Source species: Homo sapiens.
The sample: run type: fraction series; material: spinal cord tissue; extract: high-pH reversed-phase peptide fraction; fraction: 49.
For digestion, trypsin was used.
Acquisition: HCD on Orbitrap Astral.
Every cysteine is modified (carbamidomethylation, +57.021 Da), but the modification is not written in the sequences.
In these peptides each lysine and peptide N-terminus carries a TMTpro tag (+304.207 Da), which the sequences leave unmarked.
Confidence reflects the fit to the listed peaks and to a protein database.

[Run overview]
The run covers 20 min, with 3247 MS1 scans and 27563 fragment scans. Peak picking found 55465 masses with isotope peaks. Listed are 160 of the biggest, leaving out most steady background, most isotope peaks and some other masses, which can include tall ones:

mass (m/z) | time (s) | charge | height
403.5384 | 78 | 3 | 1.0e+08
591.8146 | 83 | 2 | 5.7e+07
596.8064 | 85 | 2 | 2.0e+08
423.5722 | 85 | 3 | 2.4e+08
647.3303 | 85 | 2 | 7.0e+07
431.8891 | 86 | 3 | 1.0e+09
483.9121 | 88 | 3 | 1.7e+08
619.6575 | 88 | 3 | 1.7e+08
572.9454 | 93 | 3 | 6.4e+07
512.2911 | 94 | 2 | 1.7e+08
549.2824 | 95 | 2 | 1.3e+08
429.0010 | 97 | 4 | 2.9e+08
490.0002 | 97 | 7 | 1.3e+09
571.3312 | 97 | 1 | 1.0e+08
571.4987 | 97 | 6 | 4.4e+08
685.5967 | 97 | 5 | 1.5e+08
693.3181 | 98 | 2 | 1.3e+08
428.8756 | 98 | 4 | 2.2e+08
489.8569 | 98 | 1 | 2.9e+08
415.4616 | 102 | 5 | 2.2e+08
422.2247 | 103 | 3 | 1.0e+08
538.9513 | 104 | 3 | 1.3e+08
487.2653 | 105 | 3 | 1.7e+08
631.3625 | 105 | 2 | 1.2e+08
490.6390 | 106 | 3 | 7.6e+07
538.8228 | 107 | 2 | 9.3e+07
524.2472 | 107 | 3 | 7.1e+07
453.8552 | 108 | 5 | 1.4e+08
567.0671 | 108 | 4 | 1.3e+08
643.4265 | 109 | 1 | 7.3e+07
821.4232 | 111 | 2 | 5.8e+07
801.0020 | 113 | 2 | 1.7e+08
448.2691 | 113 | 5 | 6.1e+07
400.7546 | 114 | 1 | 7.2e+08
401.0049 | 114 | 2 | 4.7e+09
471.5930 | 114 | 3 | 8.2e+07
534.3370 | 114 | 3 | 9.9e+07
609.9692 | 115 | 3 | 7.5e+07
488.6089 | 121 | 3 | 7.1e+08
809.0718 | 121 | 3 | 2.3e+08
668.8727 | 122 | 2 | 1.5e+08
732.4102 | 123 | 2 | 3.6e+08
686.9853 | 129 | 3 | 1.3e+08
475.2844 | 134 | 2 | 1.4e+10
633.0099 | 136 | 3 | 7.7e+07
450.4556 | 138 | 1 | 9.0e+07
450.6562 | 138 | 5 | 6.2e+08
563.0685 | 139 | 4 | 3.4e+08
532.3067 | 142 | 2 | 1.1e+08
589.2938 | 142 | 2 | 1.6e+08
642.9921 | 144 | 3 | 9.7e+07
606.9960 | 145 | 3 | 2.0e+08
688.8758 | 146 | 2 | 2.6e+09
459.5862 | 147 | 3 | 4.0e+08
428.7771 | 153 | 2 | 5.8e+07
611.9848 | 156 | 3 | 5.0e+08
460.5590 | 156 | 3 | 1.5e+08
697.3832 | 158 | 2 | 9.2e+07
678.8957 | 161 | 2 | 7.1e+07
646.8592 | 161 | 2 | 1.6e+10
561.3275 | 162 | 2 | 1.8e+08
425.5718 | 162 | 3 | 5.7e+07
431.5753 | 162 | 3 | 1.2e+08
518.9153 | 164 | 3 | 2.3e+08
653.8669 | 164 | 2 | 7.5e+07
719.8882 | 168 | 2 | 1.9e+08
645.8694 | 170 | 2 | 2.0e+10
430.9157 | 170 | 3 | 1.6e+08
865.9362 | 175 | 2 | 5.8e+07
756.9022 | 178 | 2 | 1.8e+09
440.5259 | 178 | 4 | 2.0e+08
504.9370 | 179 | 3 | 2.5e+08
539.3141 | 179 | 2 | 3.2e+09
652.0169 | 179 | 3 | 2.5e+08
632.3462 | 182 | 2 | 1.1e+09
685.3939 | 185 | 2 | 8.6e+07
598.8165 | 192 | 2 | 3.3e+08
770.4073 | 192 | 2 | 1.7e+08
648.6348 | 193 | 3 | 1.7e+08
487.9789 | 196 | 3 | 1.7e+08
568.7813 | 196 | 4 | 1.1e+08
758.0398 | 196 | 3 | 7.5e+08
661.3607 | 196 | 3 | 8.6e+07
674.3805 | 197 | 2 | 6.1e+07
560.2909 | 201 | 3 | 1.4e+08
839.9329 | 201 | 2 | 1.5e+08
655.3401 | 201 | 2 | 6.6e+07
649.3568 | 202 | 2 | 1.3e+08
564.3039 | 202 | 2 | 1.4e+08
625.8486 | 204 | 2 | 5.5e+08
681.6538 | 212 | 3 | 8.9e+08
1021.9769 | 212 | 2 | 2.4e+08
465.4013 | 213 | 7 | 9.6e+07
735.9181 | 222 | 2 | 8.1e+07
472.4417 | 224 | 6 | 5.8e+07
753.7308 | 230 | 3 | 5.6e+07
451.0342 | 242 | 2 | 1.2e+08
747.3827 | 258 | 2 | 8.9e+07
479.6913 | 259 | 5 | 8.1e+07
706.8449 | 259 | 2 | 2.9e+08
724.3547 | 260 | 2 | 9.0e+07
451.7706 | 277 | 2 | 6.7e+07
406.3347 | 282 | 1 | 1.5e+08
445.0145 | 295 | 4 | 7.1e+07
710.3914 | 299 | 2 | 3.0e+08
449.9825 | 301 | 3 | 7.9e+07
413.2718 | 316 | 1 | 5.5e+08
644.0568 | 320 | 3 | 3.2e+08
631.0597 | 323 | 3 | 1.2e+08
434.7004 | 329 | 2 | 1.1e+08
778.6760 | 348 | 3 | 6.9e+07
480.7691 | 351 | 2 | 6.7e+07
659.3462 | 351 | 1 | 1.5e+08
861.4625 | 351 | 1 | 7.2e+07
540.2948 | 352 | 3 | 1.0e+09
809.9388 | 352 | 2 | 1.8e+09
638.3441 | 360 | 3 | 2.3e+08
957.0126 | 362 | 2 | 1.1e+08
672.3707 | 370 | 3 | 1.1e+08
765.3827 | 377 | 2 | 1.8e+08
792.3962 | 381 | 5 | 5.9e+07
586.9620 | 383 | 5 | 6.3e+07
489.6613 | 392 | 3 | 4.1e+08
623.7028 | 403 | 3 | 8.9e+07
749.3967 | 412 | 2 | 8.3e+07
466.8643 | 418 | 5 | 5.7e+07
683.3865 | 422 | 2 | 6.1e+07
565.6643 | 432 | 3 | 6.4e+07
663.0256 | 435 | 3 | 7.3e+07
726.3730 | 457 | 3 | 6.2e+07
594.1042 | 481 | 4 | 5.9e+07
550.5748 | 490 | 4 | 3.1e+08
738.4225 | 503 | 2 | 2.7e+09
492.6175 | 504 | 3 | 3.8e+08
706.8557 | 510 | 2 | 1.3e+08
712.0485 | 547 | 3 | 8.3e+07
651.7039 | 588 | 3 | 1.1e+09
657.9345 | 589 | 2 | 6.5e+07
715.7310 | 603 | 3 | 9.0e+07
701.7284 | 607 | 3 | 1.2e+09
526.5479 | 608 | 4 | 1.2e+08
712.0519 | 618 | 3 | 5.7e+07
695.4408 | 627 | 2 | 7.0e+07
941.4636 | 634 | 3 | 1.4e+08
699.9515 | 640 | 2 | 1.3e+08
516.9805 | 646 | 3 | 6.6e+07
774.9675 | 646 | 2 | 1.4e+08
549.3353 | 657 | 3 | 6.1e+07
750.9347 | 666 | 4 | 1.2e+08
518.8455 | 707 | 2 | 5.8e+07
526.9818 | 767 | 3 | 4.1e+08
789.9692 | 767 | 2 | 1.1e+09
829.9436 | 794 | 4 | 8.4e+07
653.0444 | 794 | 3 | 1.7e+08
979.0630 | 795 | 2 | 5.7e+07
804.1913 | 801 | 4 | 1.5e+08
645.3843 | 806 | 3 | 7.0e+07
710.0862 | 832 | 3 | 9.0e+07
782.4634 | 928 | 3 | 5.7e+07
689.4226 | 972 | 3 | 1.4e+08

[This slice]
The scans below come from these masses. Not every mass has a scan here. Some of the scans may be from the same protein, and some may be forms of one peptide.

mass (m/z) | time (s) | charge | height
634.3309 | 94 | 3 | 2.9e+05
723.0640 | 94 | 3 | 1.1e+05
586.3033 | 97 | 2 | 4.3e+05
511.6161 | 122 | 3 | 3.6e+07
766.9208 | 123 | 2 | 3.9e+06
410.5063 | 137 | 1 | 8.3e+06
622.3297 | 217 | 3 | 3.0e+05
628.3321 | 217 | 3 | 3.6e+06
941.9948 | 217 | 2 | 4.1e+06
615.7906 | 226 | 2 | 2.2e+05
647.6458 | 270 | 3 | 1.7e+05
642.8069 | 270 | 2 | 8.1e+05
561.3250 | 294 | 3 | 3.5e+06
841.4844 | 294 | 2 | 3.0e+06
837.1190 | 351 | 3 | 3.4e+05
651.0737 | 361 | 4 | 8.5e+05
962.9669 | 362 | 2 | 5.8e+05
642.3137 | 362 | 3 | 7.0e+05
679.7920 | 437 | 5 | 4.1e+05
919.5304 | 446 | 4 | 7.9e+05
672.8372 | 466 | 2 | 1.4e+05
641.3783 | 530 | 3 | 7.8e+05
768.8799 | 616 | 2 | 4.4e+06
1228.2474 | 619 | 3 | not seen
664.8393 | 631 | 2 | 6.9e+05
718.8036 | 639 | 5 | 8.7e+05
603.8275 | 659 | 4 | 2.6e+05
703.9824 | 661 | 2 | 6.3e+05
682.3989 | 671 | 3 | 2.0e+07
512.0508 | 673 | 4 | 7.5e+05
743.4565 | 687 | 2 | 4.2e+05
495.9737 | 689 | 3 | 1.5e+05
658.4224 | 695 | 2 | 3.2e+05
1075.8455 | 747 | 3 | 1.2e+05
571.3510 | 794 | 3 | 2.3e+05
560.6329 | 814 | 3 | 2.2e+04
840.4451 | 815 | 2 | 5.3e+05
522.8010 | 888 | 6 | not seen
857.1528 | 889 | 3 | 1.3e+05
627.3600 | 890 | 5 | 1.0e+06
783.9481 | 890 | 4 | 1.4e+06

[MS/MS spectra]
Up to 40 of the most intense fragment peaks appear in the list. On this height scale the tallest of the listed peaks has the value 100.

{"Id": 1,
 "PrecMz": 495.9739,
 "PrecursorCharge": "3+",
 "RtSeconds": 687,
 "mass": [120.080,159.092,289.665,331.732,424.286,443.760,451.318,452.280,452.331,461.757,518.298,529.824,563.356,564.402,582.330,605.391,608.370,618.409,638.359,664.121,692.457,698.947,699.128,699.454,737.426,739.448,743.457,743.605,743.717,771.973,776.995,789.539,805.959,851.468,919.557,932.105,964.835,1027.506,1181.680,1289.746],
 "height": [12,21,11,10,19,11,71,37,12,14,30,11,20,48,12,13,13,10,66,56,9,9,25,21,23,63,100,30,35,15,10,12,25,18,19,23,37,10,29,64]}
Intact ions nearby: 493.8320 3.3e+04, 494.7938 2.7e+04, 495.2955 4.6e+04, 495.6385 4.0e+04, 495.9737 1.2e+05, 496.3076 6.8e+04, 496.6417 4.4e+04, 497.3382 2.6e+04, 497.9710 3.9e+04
Matches:
1. FWVNALK	99%
Fragment assignments: 743.457: precursor²⁺, 451.318: y(1), 638.359: b(2), 564.402: y(2), 452.280: b(1), 737.426: b(3), 159.092: immonium W, 424.286: a(1), 851.468: b(4), 120.080: immonium F, 618.409: y(3)-NH3

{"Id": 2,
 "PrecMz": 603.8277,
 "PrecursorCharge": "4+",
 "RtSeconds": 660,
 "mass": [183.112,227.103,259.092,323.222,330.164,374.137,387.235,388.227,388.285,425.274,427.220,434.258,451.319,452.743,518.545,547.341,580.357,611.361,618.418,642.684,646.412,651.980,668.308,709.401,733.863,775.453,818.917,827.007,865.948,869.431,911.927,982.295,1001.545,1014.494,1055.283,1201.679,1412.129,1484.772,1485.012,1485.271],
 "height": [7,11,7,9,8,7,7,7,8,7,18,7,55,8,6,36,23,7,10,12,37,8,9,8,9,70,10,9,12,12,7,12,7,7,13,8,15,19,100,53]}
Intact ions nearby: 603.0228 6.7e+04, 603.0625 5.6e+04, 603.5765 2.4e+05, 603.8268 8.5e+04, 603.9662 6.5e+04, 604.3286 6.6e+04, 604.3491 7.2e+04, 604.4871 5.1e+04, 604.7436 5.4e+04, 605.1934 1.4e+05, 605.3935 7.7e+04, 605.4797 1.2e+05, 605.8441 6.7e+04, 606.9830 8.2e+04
Matches:
1. EIVEPELSIEVCEEK with an M+1 precursor	99%
Fragment assignments: 775.453: b(4), 451.319: y(1), 646.412: b(3), 547.341: b(2), 580.357: y(2), 427.220: PELS internal, 869.431: y(4), 227.103: EP internal, 618.418: a(3), 818.917: y(11)²⁺, 709.401: y(3), 330.164: ELS internal, 1201.679: b(8), 1001.545: b(6), 259.092: EE internal, 434.258: b(1)

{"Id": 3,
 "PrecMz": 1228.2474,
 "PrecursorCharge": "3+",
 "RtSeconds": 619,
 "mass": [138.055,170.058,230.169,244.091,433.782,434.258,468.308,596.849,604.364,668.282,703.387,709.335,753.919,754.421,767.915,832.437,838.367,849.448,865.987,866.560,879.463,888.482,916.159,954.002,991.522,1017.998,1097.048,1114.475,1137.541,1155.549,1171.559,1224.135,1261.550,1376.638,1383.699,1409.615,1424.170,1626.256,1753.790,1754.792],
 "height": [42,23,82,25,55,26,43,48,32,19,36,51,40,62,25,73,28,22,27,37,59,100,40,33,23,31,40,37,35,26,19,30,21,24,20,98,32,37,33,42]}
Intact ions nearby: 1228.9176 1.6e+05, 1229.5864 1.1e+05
Matches:
1. EKPPCNAQELEECDIFFEESSSLCR	90%
Fragment assignments: 888.482: b(10)²⁺, 879.463: b(10)-H2O²⁺, 433.782: b(2)²⁺, 709.335: y(6), 1754.792: b(24)²⁺, 1114.475: y(9), 866.560: b(2), 703.387: b(7)²⁺, 838.367: y(7), 434.258: b(1), 1261.550: y(10), 668.282: PPCNAQ internal

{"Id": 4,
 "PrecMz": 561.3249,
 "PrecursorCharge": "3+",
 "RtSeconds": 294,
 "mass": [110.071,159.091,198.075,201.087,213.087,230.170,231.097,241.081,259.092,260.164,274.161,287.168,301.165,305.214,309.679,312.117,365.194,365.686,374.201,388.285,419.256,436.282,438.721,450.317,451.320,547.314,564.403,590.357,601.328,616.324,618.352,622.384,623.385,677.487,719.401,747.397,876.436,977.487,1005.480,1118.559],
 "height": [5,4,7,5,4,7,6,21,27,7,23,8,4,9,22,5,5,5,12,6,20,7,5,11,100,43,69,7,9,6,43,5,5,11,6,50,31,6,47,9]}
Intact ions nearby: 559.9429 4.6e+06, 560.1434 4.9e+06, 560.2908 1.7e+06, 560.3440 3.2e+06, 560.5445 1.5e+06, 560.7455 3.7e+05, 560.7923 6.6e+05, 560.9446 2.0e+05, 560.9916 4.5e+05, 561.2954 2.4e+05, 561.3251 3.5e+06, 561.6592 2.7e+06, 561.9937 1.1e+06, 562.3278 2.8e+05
Matches:
1. NQAEEELIK	99%
Fragment assignments: 451.320: y(1), 564.403: y(2), 747.397: b(4), 1005.480: b(6), 618.352: b(3), 547.314: b(2), 876.436: b(5), 259.092: EE internal, 241.081: EE-H2O internal, 419.256: b(1), 677.487: y(3), 601.328: b(3)-NH3, 305.214: cleaved tag, 1118.559: b(7), 590.357: a(3), 977.487: a(6), 231.097: EE-CO internal, 719.401: a(4), 201.087: AE internal

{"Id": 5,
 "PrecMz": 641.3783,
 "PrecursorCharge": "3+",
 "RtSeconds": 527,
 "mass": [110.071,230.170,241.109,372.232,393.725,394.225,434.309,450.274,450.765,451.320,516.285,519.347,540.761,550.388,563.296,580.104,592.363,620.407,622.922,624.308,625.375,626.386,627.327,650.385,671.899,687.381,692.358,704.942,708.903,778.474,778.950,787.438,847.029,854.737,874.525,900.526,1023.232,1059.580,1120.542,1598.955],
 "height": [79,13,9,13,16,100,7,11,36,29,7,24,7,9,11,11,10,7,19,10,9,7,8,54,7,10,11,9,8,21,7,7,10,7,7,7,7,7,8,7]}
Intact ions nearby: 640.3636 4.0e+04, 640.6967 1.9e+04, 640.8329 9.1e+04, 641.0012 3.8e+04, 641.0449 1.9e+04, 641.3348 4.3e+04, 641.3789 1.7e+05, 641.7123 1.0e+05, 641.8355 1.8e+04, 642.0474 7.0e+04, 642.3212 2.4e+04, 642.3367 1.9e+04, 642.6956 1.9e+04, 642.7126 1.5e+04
Matches:
1. TIMHLMINNVK	99%
Fragment assignments: 394.225: b(4)²⁺, 110.071: immonium H, 650.385: b(3), 450.765: b(5)²⁺, 451.320: y(1), 519.347: b(2), 778.474: y(4), 550.388: y(2), 874.525: y(5)-NH3, 787.438: b(4), 900.526: b(5), 516.285: b(6)²⁺

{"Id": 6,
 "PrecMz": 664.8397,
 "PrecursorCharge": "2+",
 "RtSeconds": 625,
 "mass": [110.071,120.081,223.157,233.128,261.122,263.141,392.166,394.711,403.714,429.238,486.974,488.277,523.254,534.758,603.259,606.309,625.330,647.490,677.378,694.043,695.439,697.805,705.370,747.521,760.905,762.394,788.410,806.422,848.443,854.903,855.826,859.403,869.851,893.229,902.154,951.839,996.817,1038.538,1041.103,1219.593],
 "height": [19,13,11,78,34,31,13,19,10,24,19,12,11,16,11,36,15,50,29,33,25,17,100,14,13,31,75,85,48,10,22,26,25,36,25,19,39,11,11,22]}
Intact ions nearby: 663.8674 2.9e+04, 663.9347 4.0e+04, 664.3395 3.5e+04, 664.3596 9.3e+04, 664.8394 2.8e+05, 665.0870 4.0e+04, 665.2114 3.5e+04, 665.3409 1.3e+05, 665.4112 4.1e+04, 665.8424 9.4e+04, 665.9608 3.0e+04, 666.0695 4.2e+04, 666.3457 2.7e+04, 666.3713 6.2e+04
Matches:
1. EDGVTPYMI	95%
Fragment assignments: 705.370: b(4), 806.422: b(5), 788.410: b(5)-H2O, 606.309: b(3), 263.141: y(2), 762.394: y(7)-H2O, 677.378: a(4), 523.254: y(4)

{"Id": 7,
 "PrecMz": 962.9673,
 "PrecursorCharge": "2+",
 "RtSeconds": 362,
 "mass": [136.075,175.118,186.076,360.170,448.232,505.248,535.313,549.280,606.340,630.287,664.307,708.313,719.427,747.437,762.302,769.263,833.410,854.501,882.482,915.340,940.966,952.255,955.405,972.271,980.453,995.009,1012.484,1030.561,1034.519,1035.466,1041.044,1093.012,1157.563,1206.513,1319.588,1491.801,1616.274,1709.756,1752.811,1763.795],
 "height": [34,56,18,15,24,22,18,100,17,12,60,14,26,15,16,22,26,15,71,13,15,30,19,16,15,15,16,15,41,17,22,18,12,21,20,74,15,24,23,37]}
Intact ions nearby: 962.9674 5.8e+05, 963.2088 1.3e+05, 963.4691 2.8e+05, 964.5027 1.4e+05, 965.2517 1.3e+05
Matches:
1. TEALYYTDDTAMAR	99%
Fragment assignments: 549.280: y(5), 882.482: b(5), 664.307: y(6), 175.118: y(1), 136.075: immonium Y, 719.427: b(4), 448.232: y(4), 1206.513: y(10), 1319.588: y(11), 606.340: b(3), 762.302: y(7)-NH3, 360.170: y(3)-NH3

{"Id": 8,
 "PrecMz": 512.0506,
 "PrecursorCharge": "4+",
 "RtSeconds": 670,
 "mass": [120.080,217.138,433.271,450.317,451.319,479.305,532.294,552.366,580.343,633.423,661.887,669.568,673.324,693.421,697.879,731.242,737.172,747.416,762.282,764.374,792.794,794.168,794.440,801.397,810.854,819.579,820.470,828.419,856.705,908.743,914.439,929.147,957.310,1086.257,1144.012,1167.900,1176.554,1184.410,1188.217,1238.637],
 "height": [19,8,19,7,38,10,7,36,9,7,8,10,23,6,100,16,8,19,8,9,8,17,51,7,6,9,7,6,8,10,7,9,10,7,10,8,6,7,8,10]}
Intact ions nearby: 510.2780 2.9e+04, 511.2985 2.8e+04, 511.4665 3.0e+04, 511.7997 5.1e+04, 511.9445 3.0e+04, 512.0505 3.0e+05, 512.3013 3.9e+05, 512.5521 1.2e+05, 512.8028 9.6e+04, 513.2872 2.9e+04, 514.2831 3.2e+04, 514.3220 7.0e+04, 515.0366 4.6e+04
Matches:
1. QFLFRPWDVTK	99%
Fragment assignments: 697.879: b(8)²⁺, 451.319: y(1), 552.366: y(2), 433.271: b(1), 747.416: b(9)²⁺, 120.080: immonium F, 580.343: b(2), 633.423: y(3)-H2O, 693.421: b(3)

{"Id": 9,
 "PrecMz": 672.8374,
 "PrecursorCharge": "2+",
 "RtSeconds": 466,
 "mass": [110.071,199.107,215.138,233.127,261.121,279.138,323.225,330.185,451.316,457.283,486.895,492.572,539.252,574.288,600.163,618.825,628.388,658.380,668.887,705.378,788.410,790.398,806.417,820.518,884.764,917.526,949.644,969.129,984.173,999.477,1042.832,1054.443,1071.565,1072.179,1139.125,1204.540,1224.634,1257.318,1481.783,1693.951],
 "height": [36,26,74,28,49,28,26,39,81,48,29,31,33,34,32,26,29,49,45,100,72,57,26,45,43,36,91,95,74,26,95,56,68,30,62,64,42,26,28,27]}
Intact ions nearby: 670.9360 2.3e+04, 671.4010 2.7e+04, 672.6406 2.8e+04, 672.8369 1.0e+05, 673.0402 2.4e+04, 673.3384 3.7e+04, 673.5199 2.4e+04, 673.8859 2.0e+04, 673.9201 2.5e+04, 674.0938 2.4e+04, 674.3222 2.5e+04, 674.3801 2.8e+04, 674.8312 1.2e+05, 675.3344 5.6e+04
Compared with scan 6, the neutral mass is about 16.00 Da heavier. Recurring here: scan 6's b(4) and b(5). Shifted by that mass: scan 6's y(2) to 279.138, y(4) to 539.252.
Matches:
1. EDGVTPYM(ox)I	55%
Fragment assignments: 705.378: b(4), 215.138: y(2)-CH4SO, 788.410: b(5)-H2O, 539.252: y(4), 279.138: y(2), 806.417: b(5)

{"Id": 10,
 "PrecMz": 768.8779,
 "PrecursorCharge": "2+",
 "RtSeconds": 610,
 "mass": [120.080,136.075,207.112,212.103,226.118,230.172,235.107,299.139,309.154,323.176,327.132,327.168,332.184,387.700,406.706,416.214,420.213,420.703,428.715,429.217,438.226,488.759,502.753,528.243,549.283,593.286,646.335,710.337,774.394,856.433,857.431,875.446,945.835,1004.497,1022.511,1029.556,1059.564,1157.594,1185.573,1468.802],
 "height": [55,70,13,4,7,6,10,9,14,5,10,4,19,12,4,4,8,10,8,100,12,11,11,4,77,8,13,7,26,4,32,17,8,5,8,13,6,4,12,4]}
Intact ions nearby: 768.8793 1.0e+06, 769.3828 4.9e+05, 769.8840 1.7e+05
Matches:
1. EDPQTFYYAV	99%
Fragment assignments: 549.283: b(2), 136.075: immonium Y, 120.080: immonium F, 857.431: b(5)-H2O, 774.394: b(4), 875.446: b(5), 309.154: PQT-H2O internal, 646.335: b(3), 207.112: YA-CO internal, 1185.573: b(7), 235.107: YA internal, 327.132: YY internal, 299.139: YY-CO internal, 1022.511: b(6), 226.118: PQ internal, 1004.497: b(6)-H2O, 327.168: PQT internal

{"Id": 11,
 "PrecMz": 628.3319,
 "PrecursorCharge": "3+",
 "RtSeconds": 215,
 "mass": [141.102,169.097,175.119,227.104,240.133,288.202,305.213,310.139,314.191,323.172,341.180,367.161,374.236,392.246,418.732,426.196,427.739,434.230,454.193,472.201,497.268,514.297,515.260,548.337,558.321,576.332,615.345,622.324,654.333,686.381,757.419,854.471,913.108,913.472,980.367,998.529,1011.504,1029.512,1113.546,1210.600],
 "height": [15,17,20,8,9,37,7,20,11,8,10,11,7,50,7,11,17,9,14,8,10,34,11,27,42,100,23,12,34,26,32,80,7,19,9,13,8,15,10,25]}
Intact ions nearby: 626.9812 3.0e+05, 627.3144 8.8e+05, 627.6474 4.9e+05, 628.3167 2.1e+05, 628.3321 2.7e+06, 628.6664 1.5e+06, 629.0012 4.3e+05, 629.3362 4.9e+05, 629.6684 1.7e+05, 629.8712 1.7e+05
Matches:
1. SPSPPDGSPAATPEIR	99%
Fragment assignments: 576.332: b(3), 854.471: y(8), 392.246: b(1), 558.321: b(3)-H2O, 288.202: y(2), 654.333: y(13)²⁺, 514.297: y(4), 757.419: y(7), 548.337: a(3), 686.381: y(6), 1210.600: y(12), 615.345: y(5), 310.139: PPD internal, 175.119: y(1), 427.739: y(8)²⁺, 169.097: PA internal, 141.102: PA-CO internal, 1029.512: b(8), 454.193: PPDGS internal, 998.529: y(10), 622.324: precursor-H2O³⁺, 367.161: PPDG internal, 1113.546: y(11), 341.180: PAAT internal, 497.268: y(4)-NH3, 240.133: PAA internal, 227.104: PE internal, 1011.504: b(8)-H2O, 418.732: y(8)-H2O²⁺, 305.213: cleaved tag

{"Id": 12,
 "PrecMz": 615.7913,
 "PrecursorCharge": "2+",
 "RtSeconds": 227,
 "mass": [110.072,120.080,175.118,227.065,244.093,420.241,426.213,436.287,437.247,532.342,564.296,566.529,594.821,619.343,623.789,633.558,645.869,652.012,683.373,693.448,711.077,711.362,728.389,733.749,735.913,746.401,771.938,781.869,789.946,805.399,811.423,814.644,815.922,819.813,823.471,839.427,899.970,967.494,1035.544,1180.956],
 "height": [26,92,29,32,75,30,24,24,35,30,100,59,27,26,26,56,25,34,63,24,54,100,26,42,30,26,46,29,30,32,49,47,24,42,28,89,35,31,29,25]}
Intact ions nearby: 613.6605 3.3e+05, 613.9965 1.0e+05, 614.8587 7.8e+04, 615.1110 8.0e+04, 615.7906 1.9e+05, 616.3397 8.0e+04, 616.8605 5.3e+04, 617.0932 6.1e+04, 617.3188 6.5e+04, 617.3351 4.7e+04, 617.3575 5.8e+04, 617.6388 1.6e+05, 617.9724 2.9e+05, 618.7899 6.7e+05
Matches:
1. DSGFQMNQ	90%
Fragment assignments: 564.296: b(3), 711.362: b(4), 120.080: immonium F, 839.427: b(5), 244.093: y(2)-NH3, 683.373: a(4), 811.423: a(5), 420.241: b(1)

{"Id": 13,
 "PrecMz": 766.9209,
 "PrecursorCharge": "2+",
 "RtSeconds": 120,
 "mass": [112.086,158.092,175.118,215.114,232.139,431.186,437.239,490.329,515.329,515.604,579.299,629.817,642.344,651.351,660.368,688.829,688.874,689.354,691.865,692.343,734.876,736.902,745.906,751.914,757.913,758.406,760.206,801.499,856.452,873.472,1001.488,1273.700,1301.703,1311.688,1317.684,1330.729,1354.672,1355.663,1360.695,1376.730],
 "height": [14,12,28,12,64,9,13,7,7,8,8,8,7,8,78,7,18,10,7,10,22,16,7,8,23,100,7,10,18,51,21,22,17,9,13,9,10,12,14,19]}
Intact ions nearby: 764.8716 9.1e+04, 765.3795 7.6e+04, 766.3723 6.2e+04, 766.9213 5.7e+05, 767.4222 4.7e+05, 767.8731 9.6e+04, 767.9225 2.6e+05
Matches:
1. ARPEDVISEGR	99%
Fragment assignments: 758.406: precursor-NH3²⁺, 660.368: y(6), 232.139: y(2), 873.472: b(5), 175.118: y(1), 757.913: precursor-H2O²⁺, 1273.700: a(9), 1001.488: y(9), 856.452: b(5)-NH3, 1301.703: b(9), 112.086: immonium R-NH3, 437.239: b(5)²⁺, 215.114: y(2)-NH3, 158.092: y(1)-NH3, 431.186: y(4)-NH3, 651.351: b(9)²⁺, 579.299: y(10)²⁺, 515.329: b(2)-NH3, 642.344: b(9)-H2O²⁺

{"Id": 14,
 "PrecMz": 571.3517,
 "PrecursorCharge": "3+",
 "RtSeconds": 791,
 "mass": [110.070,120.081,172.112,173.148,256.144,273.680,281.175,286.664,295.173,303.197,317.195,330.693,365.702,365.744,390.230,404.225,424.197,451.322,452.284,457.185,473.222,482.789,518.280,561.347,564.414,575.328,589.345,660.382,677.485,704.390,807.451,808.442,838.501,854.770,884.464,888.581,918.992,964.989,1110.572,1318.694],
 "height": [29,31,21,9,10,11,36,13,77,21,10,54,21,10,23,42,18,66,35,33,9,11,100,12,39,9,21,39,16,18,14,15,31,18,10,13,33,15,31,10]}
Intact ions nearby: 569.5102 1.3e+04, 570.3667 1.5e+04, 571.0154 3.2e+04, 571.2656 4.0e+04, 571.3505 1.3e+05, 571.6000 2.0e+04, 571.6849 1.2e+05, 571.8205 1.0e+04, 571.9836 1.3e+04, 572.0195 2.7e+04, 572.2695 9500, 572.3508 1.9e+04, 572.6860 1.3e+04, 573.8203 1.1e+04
Matches:
1. FHAFLDLLK	99%
Fragment assignments: 518.280: b(6)²⁺, 295.173: b(2)²⁺, 451.322: y(1), 330.693: b(3)²⁺, 404.225: b(4)²⁺, 660.382: b(3), 564.414: y(2), 452.284: b(1), 120.081: immonium F, 110.070: immonium H, 589.345: b(2), 677.485: y(3), 807.451: b(4), 888.581: y(5)-NH3, 561.347: a(2)

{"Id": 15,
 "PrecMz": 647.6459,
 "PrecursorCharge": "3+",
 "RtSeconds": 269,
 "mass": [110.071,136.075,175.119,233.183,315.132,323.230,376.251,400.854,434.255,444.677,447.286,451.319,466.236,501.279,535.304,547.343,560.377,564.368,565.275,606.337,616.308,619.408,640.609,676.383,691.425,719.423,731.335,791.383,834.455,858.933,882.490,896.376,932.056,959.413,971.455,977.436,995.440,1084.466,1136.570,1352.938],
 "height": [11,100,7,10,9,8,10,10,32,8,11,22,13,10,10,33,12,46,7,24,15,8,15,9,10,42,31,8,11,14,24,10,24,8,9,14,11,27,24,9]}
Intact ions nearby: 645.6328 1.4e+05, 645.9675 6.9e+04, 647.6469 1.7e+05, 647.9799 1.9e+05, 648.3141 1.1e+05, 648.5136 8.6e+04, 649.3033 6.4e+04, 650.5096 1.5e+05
Against scan 7, this peptide measures about 16.00 Da heavier. The peaks in common include scan 7's b(3), b(4), b(5) and y(1). Shifted by that mass: scan 7's y(5) to 565.275.
Matches:
1. TEALYYTDDTAM(ox)AR	99%
Fragment assignments: 136.075: immonium Y, 719.423: b(4), 731.335: y(7)-CH4SO, 606.337: b(3), 882.490: b(5), 616.308: y(6)-CH4SO, 995.440: y(9)-CH4SO, 535.304: b(2), 691.425: a(4), 501.279: y(5)-CH4SO, 896.376: y(8), 565.275: y(5), 175.119: y(1)

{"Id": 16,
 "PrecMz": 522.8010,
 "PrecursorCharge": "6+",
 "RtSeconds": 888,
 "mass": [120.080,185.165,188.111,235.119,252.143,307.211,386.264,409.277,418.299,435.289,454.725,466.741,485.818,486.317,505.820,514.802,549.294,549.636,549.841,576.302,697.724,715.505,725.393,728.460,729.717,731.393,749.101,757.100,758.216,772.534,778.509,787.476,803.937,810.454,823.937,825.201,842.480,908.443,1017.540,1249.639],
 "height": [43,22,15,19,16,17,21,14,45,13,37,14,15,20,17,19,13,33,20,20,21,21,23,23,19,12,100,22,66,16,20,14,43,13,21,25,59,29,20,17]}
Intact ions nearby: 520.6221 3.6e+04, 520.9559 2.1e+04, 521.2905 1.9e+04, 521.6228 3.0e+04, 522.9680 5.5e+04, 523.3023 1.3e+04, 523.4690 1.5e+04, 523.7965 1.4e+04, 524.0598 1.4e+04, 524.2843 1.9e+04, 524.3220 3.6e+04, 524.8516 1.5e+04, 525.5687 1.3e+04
Matches:
1. IIALGPTGAQFLSPVIVEIPHFASHGR	90%
Fragment assignments: 418.299: b(1), 120.080: immonium F, 454.725: y(8)²⁺, 908.443: y(8), 715.505: b(4), 1017.540: y(18)²⁺, 1249.639: y(11), 772.534: b(5), 409.277: PVIV internal, 549.294: y(15)³⁺, 731.393: y(13)²⁺

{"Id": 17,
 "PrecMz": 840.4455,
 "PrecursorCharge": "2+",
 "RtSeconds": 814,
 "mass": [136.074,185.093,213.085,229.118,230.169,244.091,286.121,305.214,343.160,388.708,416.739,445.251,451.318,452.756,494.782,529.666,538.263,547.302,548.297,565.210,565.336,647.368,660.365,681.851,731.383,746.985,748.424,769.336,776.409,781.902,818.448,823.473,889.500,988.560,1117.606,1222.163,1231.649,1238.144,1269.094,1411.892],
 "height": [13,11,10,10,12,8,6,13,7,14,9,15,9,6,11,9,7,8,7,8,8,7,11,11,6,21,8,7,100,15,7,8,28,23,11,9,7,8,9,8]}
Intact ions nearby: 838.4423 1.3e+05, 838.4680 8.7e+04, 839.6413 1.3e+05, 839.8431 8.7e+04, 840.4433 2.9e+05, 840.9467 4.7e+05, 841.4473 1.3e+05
Matches:
1. DQVELVENMVTV	99%
Fragment assignments: 776.409: b(4), 889.500: b(5), 988.560: b(6), 305.214: cleaved tag, 1117.606: b(7), 647.368: b(3), 548.297: b(2), 1231.649: b(8), 343.160: VEN internal

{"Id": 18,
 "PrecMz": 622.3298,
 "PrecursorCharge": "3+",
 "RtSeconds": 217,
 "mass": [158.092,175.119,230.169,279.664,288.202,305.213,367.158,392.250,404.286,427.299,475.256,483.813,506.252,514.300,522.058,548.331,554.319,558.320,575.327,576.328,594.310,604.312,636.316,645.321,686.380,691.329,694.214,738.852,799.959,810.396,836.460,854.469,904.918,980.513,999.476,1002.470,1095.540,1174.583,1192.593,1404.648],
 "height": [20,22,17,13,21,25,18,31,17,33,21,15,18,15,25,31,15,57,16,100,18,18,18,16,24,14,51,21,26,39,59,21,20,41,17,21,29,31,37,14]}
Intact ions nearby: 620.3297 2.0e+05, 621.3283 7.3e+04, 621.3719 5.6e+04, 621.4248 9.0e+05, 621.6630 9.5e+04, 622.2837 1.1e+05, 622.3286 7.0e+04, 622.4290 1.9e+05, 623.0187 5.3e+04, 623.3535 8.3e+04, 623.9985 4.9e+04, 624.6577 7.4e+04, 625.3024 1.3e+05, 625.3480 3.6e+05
Compared with scan 11, this peptide measures about 18.01 Da lighter. The peaks in common include that scan's b(1), b(3), y(1), y(2), y(4), y(6) and y(8). Moved by the same mass, divided by the ion's charge: that scan's y(10) to 980.513, y(11) to 1095.540, y(12) to 1192.593, y(13)²⁺ to 645.321.
Matches:
1. SPSPPDGS(-h2o)PAATPEIR	80%
Fragment assignments: 576.328: b(3), 836.460: y(8)-H2O, 558.320: b(3)-H2O, 980.513: y(10), 1192.593: y(12), 548.331: a(3), 1174.583: y(12)-H2O, 392.250: b(1), 1095.540: y(11), 305.213: cleaved tag, 686.380: y(6), 175.119: y(1), 288.202: y(2), 854.469: y(8), 158.092: y(1)-NH3, 636.316: y(13)-H2O²⁺, 367.158: PPDG internal, 645.321: y(13)²⁺, 514.300: y(4)

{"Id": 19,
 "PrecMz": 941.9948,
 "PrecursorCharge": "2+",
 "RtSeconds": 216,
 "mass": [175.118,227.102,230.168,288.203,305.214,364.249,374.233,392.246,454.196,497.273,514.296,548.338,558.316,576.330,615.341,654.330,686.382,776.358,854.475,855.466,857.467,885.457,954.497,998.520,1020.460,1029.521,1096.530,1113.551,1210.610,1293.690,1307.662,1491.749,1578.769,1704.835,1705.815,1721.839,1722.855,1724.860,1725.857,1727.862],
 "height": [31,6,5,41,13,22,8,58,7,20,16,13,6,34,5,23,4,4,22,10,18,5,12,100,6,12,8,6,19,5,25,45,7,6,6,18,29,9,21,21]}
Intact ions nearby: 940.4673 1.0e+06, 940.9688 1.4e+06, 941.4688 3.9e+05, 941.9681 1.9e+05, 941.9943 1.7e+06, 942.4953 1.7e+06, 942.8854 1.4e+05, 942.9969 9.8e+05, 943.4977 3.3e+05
Same neutral mass as scan 11, in a different charge state and at about the same time. Shared peaks include that scan's y(4), y(5), y(6), y(8), y(10), y(11), y(12) and y(13)²⁺.
Matches:
1. SPSPPDGSPAATPEIR	99%
Fragment assignments: 998.520: y(10), 392.246: b(1), 1491.749: y(15), 288.203: y(2), 576.330: b(3), 175.118: y(1), 1307.662: y(13), 654.330: y(13)²⁺, 364.249: a(1), 854.475: y(8), 497.273: y(4)-NH3, 1210.610: y(12), 857.467: a(6), 514.296: y(4), 548.338: a(3), 305.214: cleaved tag, 1029.521: b(8), 1096.530: y(11)-NH3, 454.196: PPDGS internal, 227.102: PE internal, 558.316: b(3)-H2O, 1113.551: y(11), 885.457: b(6), 615.341: y(5), 686.382: y(6)

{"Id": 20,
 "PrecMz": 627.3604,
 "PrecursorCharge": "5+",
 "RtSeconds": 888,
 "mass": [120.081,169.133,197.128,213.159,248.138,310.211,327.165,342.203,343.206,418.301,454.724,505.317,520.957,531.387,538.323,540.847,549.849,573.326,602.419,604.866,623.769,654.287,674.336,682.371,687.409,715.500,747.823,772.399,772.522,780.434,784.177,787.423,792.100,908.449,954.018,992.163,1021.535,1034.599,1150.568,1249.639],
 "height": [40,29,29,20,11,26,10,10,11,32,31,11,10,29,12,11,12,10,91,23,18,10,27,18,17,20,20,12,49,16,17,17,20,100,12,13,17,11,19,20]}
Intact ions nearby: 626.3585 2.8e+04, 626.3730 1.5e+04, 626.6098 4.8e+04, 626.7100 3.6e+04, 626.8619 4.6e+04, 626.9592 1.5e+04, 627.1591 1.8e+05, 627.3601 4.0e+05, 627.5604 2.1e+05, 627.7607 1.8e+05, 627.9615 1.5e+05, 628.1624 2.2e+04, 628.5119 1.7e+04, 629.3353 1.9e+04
Matches:
1. IIALGPTGAQFLSPVIVEIPHFASHGR with an M+1 precursor	90%
Fragment assignments: 908.449: y(8), 602.419: b(3), 772.522: b(5), 120.081: immonium F, 418.301: b(1), 454.724: y(8)²⁺, 169.133: PV-CO internal, 197.128: PV internal, 531.387: b(2), 674.336: y(6), 310.211: PVI internal, 715.500: b(4), 213.159: VI internal, 1249.639: y(11), 1150.568: y(10), 1021.535: y(9), 787.423: y(22)³⁺, 538.323: PVIVE internal, 327.165: PTGA internal, 342.203: IVE internal

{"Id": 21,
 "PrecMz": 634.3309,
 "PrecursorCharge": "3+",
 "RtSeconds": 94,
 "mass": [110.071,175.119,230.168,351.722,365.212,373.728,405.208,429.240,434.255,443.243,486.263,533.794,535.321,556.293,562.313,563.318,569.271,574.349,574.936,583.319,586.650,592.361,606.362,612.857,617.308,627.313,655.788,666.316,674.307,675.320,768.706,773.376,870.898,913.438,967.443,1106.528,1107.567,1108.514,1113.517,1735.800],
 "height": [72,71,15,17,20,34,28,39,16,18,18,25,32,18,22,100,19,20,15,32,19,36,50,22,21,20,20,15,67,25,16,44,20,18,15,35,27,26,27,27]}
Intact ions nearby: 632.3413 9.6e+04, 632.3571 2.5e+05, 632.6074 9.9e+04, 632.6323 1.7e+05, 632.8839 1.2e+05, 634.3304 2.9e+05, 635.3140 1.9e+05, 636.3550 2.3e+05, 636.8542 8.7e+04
Matches:
1. VTSHQN(deam)RVGPDTER	70%
2. VTSHQ(deam)NRVGPDTER	15%
Fragment assignments under the best match: 110.071: immonium H, 175.119: y(1), 674.307: y(6), 773.376: y(7), 429.240: b(5)²⁺, 592.361: b(3), 405.208: y(3), 574.349: b(3)-H2O, 365.212: b(4)²⁺, 556.293: b(7)-NH3²⁺

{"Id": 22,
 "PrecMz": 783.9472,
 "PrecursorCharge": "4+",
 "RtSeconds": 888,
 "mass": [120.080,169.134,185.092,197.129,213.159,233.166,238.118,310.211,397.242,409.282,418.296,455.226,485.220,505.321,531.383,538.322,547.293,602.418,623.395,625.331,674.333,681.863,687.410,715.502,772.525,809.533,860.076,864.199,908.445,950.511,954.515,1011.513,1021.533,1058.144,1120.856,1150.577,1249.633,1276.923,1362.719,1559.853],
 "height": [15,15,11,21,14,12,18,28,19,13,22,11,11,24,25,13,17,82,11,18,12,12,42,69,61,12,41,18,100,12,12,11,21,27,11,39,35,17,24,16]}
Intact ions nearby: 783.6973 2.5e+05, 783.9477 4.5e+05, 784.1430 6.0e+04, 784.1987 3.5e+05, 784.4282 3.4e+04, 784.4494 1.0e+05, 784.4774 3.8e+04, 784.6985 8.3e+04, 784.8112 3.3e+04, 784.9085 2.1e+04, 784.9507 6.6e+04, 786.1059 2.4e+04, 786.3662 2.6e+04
Matches:
1. IIALGPTGAQFLSPVIVEIPHFASHGR with an M+1 precursor	90%
Fragment assignments: 908.445: y(8), 602.418: b(3), 715.502: b(4), 772.525: b(5), 1150.577: y(10), 1249.633: y(11), 310.211: PVI internal, 531.383: b(2), 1362.719: y(12), 418.296: b(1), 1021.533: y(9), 197.129: PV internal, 397.242: LSPV internal, 625.331: y(11)²⁺, 120.080: immonium F, 169.134: PV-CO internal, 213.159: VI internal, 538.322: PVIVE internal, 409.282: PVIV internal, 681.863: y(12)²⁺, 674.333: y(6), 455.226: PTGAQ internal, 185.092: SP internal

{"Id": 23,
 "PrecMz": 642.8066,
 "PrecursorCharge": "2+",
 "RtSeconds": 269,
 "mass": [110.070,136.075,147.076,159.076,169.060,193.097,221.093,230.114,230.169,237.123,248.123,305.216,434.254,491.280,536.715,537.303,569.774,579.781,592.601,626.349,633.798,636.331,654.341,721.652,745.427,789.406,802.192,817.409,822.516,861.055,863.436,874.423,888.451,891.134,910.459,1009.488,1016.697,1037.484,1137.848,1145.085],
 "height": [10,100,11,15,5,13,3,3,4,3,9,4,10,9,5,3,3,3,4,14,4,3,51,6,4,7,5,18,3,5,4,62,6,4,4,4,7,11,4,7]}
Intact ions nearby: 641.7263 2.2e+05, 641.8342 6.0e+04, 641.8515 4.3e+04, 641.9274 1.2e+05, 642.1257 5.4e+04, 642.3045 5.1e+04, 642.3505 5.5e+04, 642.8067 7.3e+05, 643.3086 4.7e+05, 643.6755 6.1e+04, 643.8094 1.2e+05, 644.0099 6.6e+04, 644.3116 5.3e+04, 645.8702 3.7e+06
Matches:
1. EGYYGYTGA	99%
Fragment assignments: 136.075: immonium Y, 874.423: b(5), 654.341: b(3), 817.409: b(4), 159.076: TG internal, 626.349: a(3), 193.097: GY-CO internal, 1037.484: b(6), 147.076: y(2), 434.254: b(1), 491.280: b(2), 248.123: y(3), 789.406: a(4), 633.798: precursor-H2O²⁺, 305.216: cleaved tag, 1009.488: a(6), 636.331: b(3)-H2O, 221.093: GY internal, 230.114: y(3)-H2O

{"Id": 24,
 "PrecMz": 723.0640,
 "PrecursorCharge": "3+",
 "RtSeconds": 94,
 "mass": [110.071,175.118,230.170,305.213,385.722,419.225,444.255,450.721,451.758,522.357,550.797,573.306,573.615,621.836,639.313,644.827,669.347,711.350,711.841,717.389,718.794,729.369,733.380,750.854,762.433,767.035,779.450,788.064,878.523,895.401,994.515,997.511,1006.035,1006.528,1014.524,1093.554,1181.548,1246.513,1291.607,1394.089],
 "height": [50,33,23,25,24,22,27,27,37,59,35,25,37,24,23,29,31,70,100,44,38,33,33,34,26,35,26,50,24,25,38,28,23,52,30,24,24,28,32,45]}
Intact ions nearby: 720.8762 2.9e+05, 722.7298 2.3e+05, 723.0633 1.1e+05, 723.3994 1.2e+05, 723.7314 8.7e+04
Matches:
1. RQQGQEEQVQEAK with an M+1 precursor	80%
Fragment assignments: 522.357: y(2), 451.758: b(5)²⁺, 1014.524: b(6)-NH3, 644.827: b(8)²⁺, 762.433: y(4)-NH3, 779.450: y(4), 305.213: cleaved tag, 878.523: y(5)

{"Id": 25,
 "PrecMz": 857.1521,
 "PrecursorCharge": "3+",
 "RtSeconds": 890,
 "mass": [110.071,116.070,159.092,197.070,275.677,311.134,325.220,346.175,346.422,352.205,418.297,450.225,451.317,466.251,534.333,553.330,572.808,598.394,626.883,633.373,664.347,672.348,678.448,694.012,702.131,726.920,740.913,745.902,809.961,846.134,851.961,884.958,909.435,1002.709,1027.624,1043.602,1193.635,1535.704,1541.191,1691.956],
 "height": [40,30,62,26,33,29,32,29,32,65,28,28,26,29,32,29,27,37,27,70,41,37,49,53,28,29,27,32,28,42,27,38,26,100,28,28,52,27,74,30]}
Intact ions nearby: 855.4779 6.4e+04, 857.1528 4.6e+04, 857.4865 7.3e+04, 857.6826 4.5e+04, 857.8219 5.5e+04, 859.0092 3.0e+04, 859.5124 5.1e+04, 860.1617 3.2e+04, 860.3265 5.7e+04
Matches:
1. NGLNVLELWHGVTYAFK	60%
Fragment assignments: 159.092: immonium W, 110.071: immonium H, 598.394: y(2), 809.961: b(12)-H2O²⁺, 740.913: b(10)²⁺, 451.317: y(1)

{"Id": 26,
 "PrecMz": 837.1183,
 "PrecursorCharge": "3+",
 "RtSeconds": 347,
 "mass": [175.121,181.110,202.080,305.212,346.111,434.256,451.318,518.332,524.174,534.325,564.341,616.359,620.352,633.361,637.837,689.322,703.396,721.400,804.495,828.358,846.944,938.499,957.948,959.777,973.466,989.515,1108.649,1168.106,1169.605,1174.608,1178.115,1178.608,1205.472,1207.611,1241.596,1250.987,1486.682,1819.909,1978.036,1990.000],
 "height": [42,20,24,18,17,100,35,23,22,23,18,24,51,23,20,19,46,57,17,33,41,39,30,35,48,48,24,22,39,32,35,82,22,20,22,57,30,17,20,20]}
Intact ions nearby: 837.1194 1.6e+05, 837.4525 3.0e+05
Matches:
1. EVTSPPPEEDRFQELK	90%
Fragment assignments: 434.256: b(1), 721.400: b(4), 620.352: y(7)²⁺, 973.466: b(14)²⁺, 703.396: b(4)-H2O, 938.499: y(13)²⁺, 451.318: y(1), 616.359: b(3)-H2O, 305.212: cleaved tag

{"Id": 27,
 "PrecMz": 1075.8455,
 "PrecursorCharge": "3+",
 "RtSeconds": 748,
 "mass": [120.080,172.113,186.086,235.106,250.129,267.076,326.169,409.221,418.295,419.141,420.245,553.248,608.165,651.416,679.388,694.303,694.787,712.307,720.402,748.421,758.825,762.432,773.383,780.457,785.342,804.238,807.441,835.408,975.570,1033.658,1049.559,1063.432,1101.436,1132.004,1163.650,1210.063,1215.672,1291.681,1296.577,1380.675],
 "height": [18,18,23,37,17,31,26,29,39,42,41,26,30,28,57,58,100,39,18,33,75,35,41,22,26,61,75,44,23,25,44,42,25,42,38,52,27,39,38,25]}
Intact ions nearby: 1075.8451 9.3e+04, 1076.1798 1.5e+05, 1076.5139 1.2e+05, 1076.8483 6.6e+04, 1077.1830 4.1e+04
Matches:
1. SSTVTSDDNDNEYTTELELSPFSTIR	60%
Fragment assignments: 807.441: y(7), 679.388: b(4), 1049.559: y(9), 419.141: TSDD internal, 1291.681: y(11), 762.432: b(5)-H2O, 780.457: b(5), 720.402: y(6), 120.080: immonium F

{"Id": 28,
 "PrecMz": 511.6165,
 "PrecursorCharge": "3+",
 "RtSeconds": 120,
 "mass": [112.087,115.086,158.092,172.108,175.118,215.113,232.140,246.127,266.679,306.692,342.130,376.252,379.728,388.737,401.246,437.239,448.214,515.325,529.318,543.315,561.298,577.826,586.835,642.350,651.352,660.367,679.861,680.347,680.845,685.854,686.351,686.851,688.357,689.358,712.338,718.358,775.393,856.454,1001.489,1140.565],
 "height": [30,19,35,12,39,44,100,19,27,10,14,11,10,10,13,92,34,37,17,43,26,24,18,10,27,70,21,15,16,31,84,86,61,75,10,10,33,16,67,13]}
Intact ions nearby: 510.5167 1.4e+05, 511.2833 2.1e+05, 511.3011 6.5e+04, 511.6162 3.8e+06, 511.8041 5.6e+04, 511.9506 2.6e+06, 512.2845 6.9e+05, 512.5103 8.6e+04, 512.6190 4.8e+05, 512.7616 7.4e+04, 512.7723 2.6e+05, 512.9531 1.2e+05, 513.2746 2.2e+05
Same neutral mass as scan 13, in a different charge state and at about the same time. Shared peaks include that scan's b(5)²⁺, b(9)²⁺, y(1), y(2), y(6) and y(9).
Matches:
1. ARPEDVISEGR	99%
Fragment assignments: 232.140: y(2), 437.239: b(5)²⁺, 660.367: y(6), 1001.489: y(9), 215.113: y(2)-NH3, 543.315: b(7)²⁺, 175.118: y(1), 515.325: b(2)-NH3, 158.092: y(1)-NH3, 448.214: y(4), 775.393: y(7), 112.087: immonium R-NH3, 266.679: b(2)²⁺, 651.352: b(9)²⁺, 561.298: y(5), 577.826: b(8)-H2O²⁺, 679.861: b(10)²⁺, 586.835: b(8)²⁺, 856.454: b(5)-NH3, 342.130: PED internal, 1140.565: y(10)-NH3, 376.252: b(1), 642.350: y(6)-H2O, 306.692: b(3)-NH3²⁺, 379.728: b(4)²⁺

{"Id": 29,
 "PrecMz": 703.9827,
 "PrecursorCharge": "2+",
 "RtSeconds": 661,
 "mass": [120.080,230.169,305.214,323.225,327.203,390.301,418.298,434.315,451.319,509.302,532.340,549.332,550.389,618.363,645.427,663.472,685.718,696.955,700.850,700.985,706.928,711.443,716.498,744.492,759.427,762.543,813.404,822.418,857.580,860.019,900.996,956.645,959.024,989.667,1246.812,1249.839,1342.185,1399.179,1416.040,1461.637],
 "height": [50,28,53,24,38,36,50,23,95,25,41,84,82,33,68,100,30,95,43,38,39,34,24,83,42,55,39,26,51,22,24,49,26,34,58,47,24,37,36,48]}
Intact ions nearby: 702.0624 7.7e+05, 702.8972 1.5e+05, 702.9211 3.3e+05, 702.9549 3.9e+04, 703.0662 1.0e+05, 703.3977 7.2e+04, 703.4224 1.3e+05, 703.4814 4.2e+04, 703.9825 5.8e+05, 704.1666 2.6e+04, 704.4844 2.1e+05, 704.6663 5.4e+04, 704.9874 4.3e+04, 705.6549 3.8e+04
Matches:
1. LNLVIVK	99%
Fragment assignments: 663.472: y(3), 451.319: y(1), 744.492: b(4), 550.389: y(2), 645.427: b(3), 762.543: y(4), 305.214: cleaved tag, 857.580: b(5), 418.298: b(1), 956.645: b(6), 532.340: b(2), 327.203: NLV internal, 390.301: a(1), 989.667: y(6), 716.498: a(4)

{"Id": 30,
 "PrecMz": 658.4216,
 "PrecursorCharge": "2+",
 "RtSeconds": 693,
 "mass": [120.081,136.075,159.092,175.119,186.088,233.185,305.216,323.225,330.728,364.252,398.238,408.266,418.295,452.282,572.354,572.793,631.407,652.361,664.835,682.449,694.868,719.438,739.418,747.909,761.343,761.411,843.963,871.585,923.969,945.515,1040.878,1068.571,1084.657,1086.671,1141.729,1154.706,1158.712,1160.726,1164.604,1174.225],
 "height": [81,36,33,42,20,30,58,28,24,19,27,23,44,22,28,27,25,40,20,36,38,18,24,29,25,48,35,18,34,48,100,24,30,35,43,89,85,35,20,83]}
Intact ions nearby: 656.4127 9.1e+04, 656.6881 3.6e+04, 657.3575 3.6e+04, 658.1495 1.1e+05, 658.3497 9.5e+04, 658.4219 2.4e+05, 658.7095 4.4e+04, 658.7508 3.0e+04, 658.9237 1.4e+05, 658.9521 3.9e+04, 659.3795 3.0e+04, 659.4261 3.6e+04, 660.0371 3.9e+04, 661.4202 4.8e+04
Matches:
1. LNVLANVIR	50%
Fragment assignments: 305.216: cleaved tag, 418.295: b(1), 1141.729: b(8), 175.119: y(1), 572.354: y(5), 631.407: b(3)

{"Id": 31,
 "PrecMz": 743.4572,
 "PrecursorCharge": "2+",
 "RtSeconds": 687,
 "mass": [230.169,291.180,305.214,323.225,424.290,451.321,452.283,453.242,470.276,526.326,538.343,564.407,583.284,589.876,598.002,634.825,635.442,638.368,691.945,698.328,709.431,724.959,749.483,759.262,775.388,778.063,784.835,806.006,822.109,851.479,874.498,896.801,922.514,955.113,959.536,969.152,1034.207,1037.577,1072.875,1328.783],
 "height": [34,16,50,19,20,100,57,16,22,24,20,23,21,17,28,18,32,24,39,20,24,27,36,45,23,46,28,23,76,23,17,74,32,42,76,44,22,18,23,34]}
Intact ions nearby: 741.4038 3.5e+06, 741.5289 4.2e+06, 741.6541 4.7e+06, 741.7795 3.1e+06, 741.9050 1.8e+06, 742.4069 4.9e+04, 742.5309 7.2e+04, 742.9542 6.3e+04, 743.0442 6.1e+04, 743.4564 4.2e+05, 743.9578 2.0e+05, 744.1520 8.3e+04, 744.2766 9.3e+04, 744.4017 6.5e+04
The same neutral mass as scan 1, in a different charge state and at about the same time. Shared peaks include scan 1's b(1), b(2), b(4), y(1) and y(2).
Matches:
1. FWVNALK	99%
Fragment assignments: 451.321: y(1), 452.283: b(1), 305.214: cleaved tag, 749.483: y(4), 635.442: y(3), 922.514: b(5), 638.368: b(2), 709.431: a(3), 851.479: b(4), 564.407: y(2), 424.290: a(1)

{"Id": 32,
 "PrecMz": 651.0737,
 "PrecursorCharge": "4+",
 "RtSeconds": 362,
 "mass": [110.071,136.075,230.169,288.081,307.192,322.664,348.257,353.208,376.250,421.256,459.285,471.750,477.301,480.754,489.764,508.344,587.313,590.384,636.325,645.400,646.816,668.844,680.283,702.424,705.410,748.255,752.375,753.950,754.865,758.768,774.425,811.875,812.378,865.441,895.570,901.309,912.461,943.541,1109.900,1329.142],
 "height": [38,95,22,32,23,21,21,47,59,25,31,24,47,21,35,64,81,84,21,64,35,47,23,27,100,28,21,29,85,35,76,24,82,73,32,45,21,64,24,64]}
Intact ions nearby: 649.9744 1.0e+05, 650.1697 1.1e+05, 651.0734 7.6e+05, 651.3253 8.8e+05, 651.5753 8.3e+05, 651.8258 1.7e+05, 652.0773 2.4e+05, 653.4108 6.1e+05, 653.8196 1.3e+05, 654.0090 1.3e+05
Matches:
1. ATLDCLN(deam)GDYNVEEGHGK	90%
Fragment assignments: 705.410: b(4), 136.075: immonium Y, 754.865: y(11)²⁺, 590.384: b(3), 812.378: y(12)²⁺, 587.313: y(8)²⁺, 865.441: b(5), 645.400: y(3), 508.344: y(2), 376.250: b(1), 477.301: b(2), 668.844: y(9)²⁺, 110.071: immonium H, 646.816: precursor-NH3⁴⁺, 288.081: N(deam)GD internal, 459.285: b(2)-H2O, 702.424: y(4), 471.750: y(6)-H2O²⁺, 480.754: y(6)²⁺, 348.257: a(1)

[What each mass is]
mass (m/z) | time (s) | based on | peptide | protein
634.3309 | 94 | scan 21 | VTSHQN(deam)RVGPDTER (uncertain) | UBA1
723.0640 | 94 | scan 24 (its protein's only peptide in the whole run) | RQQGQEEQVQEAK with an M+1 precursor (uncertain) | ANK1 (or a close relative), if the peptide is right (rests on one peptide)
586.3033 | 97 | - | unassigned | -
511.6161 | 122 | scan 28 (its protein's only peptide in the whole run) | ARPEDVISEGR | MPST (rests on one peptide)
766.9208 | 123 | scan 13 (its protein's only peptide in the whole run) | ARPEDVISEGR | MPST (rests on one peptide)
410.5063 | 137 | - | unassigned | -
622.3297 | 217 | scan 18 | SPSPPDGS(-h2o)PAATPEIR (uncertain) | BIN1, if the peptide is right
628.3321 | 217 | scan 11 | SPSPPDGSPAATPEIR | BIN1
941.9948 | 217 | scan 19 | SPSPPDGSPAATPEIR | BIN1
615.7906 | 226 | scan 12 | DSGFQMNQ | TF
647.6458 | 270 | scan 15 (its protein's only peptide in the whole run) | TEALYYTDDTAM(ox)AR | ADPRS (rests on one peptide)
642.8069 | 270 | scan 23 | EGYYGYTGA | TF
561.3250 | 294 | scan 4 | NQAEEELIK | BIN1
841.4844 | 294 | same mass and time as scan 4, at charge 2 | NQAEEELIK | BIN1
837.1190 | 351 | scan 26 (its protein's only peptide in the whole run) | EVTSPPPEEDRFQELK | HPS5 (rests on one peptide)
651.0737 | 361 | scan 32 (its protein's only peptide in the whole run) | ATLDCLN(deam)GDYNVEEGHGK | ADCY8 (rests on one peptide)
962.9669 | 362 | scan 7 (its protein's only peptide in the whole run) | TEALYYTDDTAMAR | ADPRS (rests on one peptide)
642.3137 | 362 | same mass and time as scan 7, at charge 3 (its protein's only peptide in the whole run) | TEALYYTDDTAMAR | ADPRS (rests on one peptide)
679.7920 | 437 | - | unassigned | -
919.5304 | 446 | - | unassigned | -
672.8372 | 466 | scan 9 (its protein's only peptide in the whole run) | EDGVTPYM(ox)I (uncertain) | TPT1, if the peptide is right (rests on one peptide)
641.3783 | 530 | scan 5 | TIMHLMINNVK | DNM3
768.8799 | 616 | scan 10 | EDPQTFYYAV | TF
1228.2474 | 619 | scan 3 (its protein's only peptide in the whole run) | EKPPCNAQELEECDIFFEESSSLCR | NUDCD1 (rests on one peptide)
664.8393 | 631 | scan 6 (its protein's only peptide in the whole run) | EDGVTPYMI | TPT1 (rests on one peptide)
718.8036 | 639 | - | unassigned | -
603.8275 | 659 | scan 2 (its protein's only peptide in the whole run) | EIVEPELSIEVCEEK with an M+1 precursor | CKAP5 (rests on one peptide)
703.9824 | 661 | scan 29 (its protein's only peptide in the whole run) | LNLVIVK | RPS6 (rests on one peptide)
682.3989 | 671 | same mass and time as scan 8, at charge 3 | QFLFRPWDVTK | UBA1
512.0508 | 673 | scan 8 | QFLFRPWDVTK | UBA1
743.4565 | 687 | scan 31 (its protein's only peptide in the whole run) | FWVNALK | PLXNB3 (rests on one peptide)
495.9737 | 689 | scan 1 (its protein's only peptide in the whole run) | FWVNALK | PLXNB3 (rests on one peptide)
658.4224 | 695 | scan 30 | LNVLANVIR (only a guess) | OGDHL (or a close relative), if the peptide is right
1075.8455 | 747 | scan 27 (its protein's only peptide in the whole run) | SSTVTSDDNDNEYTTELELSPFSTIR (uncertain) | GPR37, if the peptide is right (rests on one peptide)
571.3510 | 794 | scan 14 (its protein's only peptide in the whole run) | FHAFLDLLK | CEP78 (rests on one peptide)
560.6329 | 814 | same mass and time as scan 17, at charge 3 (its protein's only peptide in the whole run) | DQVELVENMVTV | HINT3 (rests on one peptide)
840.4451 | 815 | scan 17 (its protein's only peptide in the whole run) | DQVELVENMVTV | HINT3 (rests on one peptide)
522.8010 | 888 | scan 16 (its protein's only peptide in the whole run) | IIALGPTGAQFLSPVIVEIPHFASHGR | ANK1 (or a close relative) (rests on one peptide)
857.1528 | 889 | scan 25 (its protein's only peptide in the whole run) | NGLNVLELWHGVTYAFK (uncertain) | THNSL2, if the peptide is right (rests on one peptide)
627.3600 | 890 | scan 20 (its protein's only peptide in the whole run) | IIALGPTGAQFLSPVIVEIPHFASHGR with an M+1 precursor | ANK1 (or a close relative) (rests on one peptide)
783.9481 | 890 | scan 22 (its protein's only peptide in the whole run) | IIALGPTGAQFLSPVIVEIPHFASHGR with an M+1 precursor | ANK1 (or a close relative) (rests on one peptide)

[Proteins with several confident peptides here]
- Scans 4, 11 and 19: 2 peptides of Myc box-dependent-interacting protein 1 (BIN1, O00499). These scans cover residues 203-211 and 296-311 of its 593 residues. Scan 18 may belong here too.
- Scans 8 and 21: 2 peptides of Ubiquitin-like modifier-activating enzyme 1 (UBA1, P22314). These scans cover residues 516-526 and 545-558 of its 1058 residues.
- Scans 10, 12 and 23: 3 peptides of Serotransferrin (TF, P02787). These scans cover residues 108-117, 123-130 and 531-539 of its 698 residues.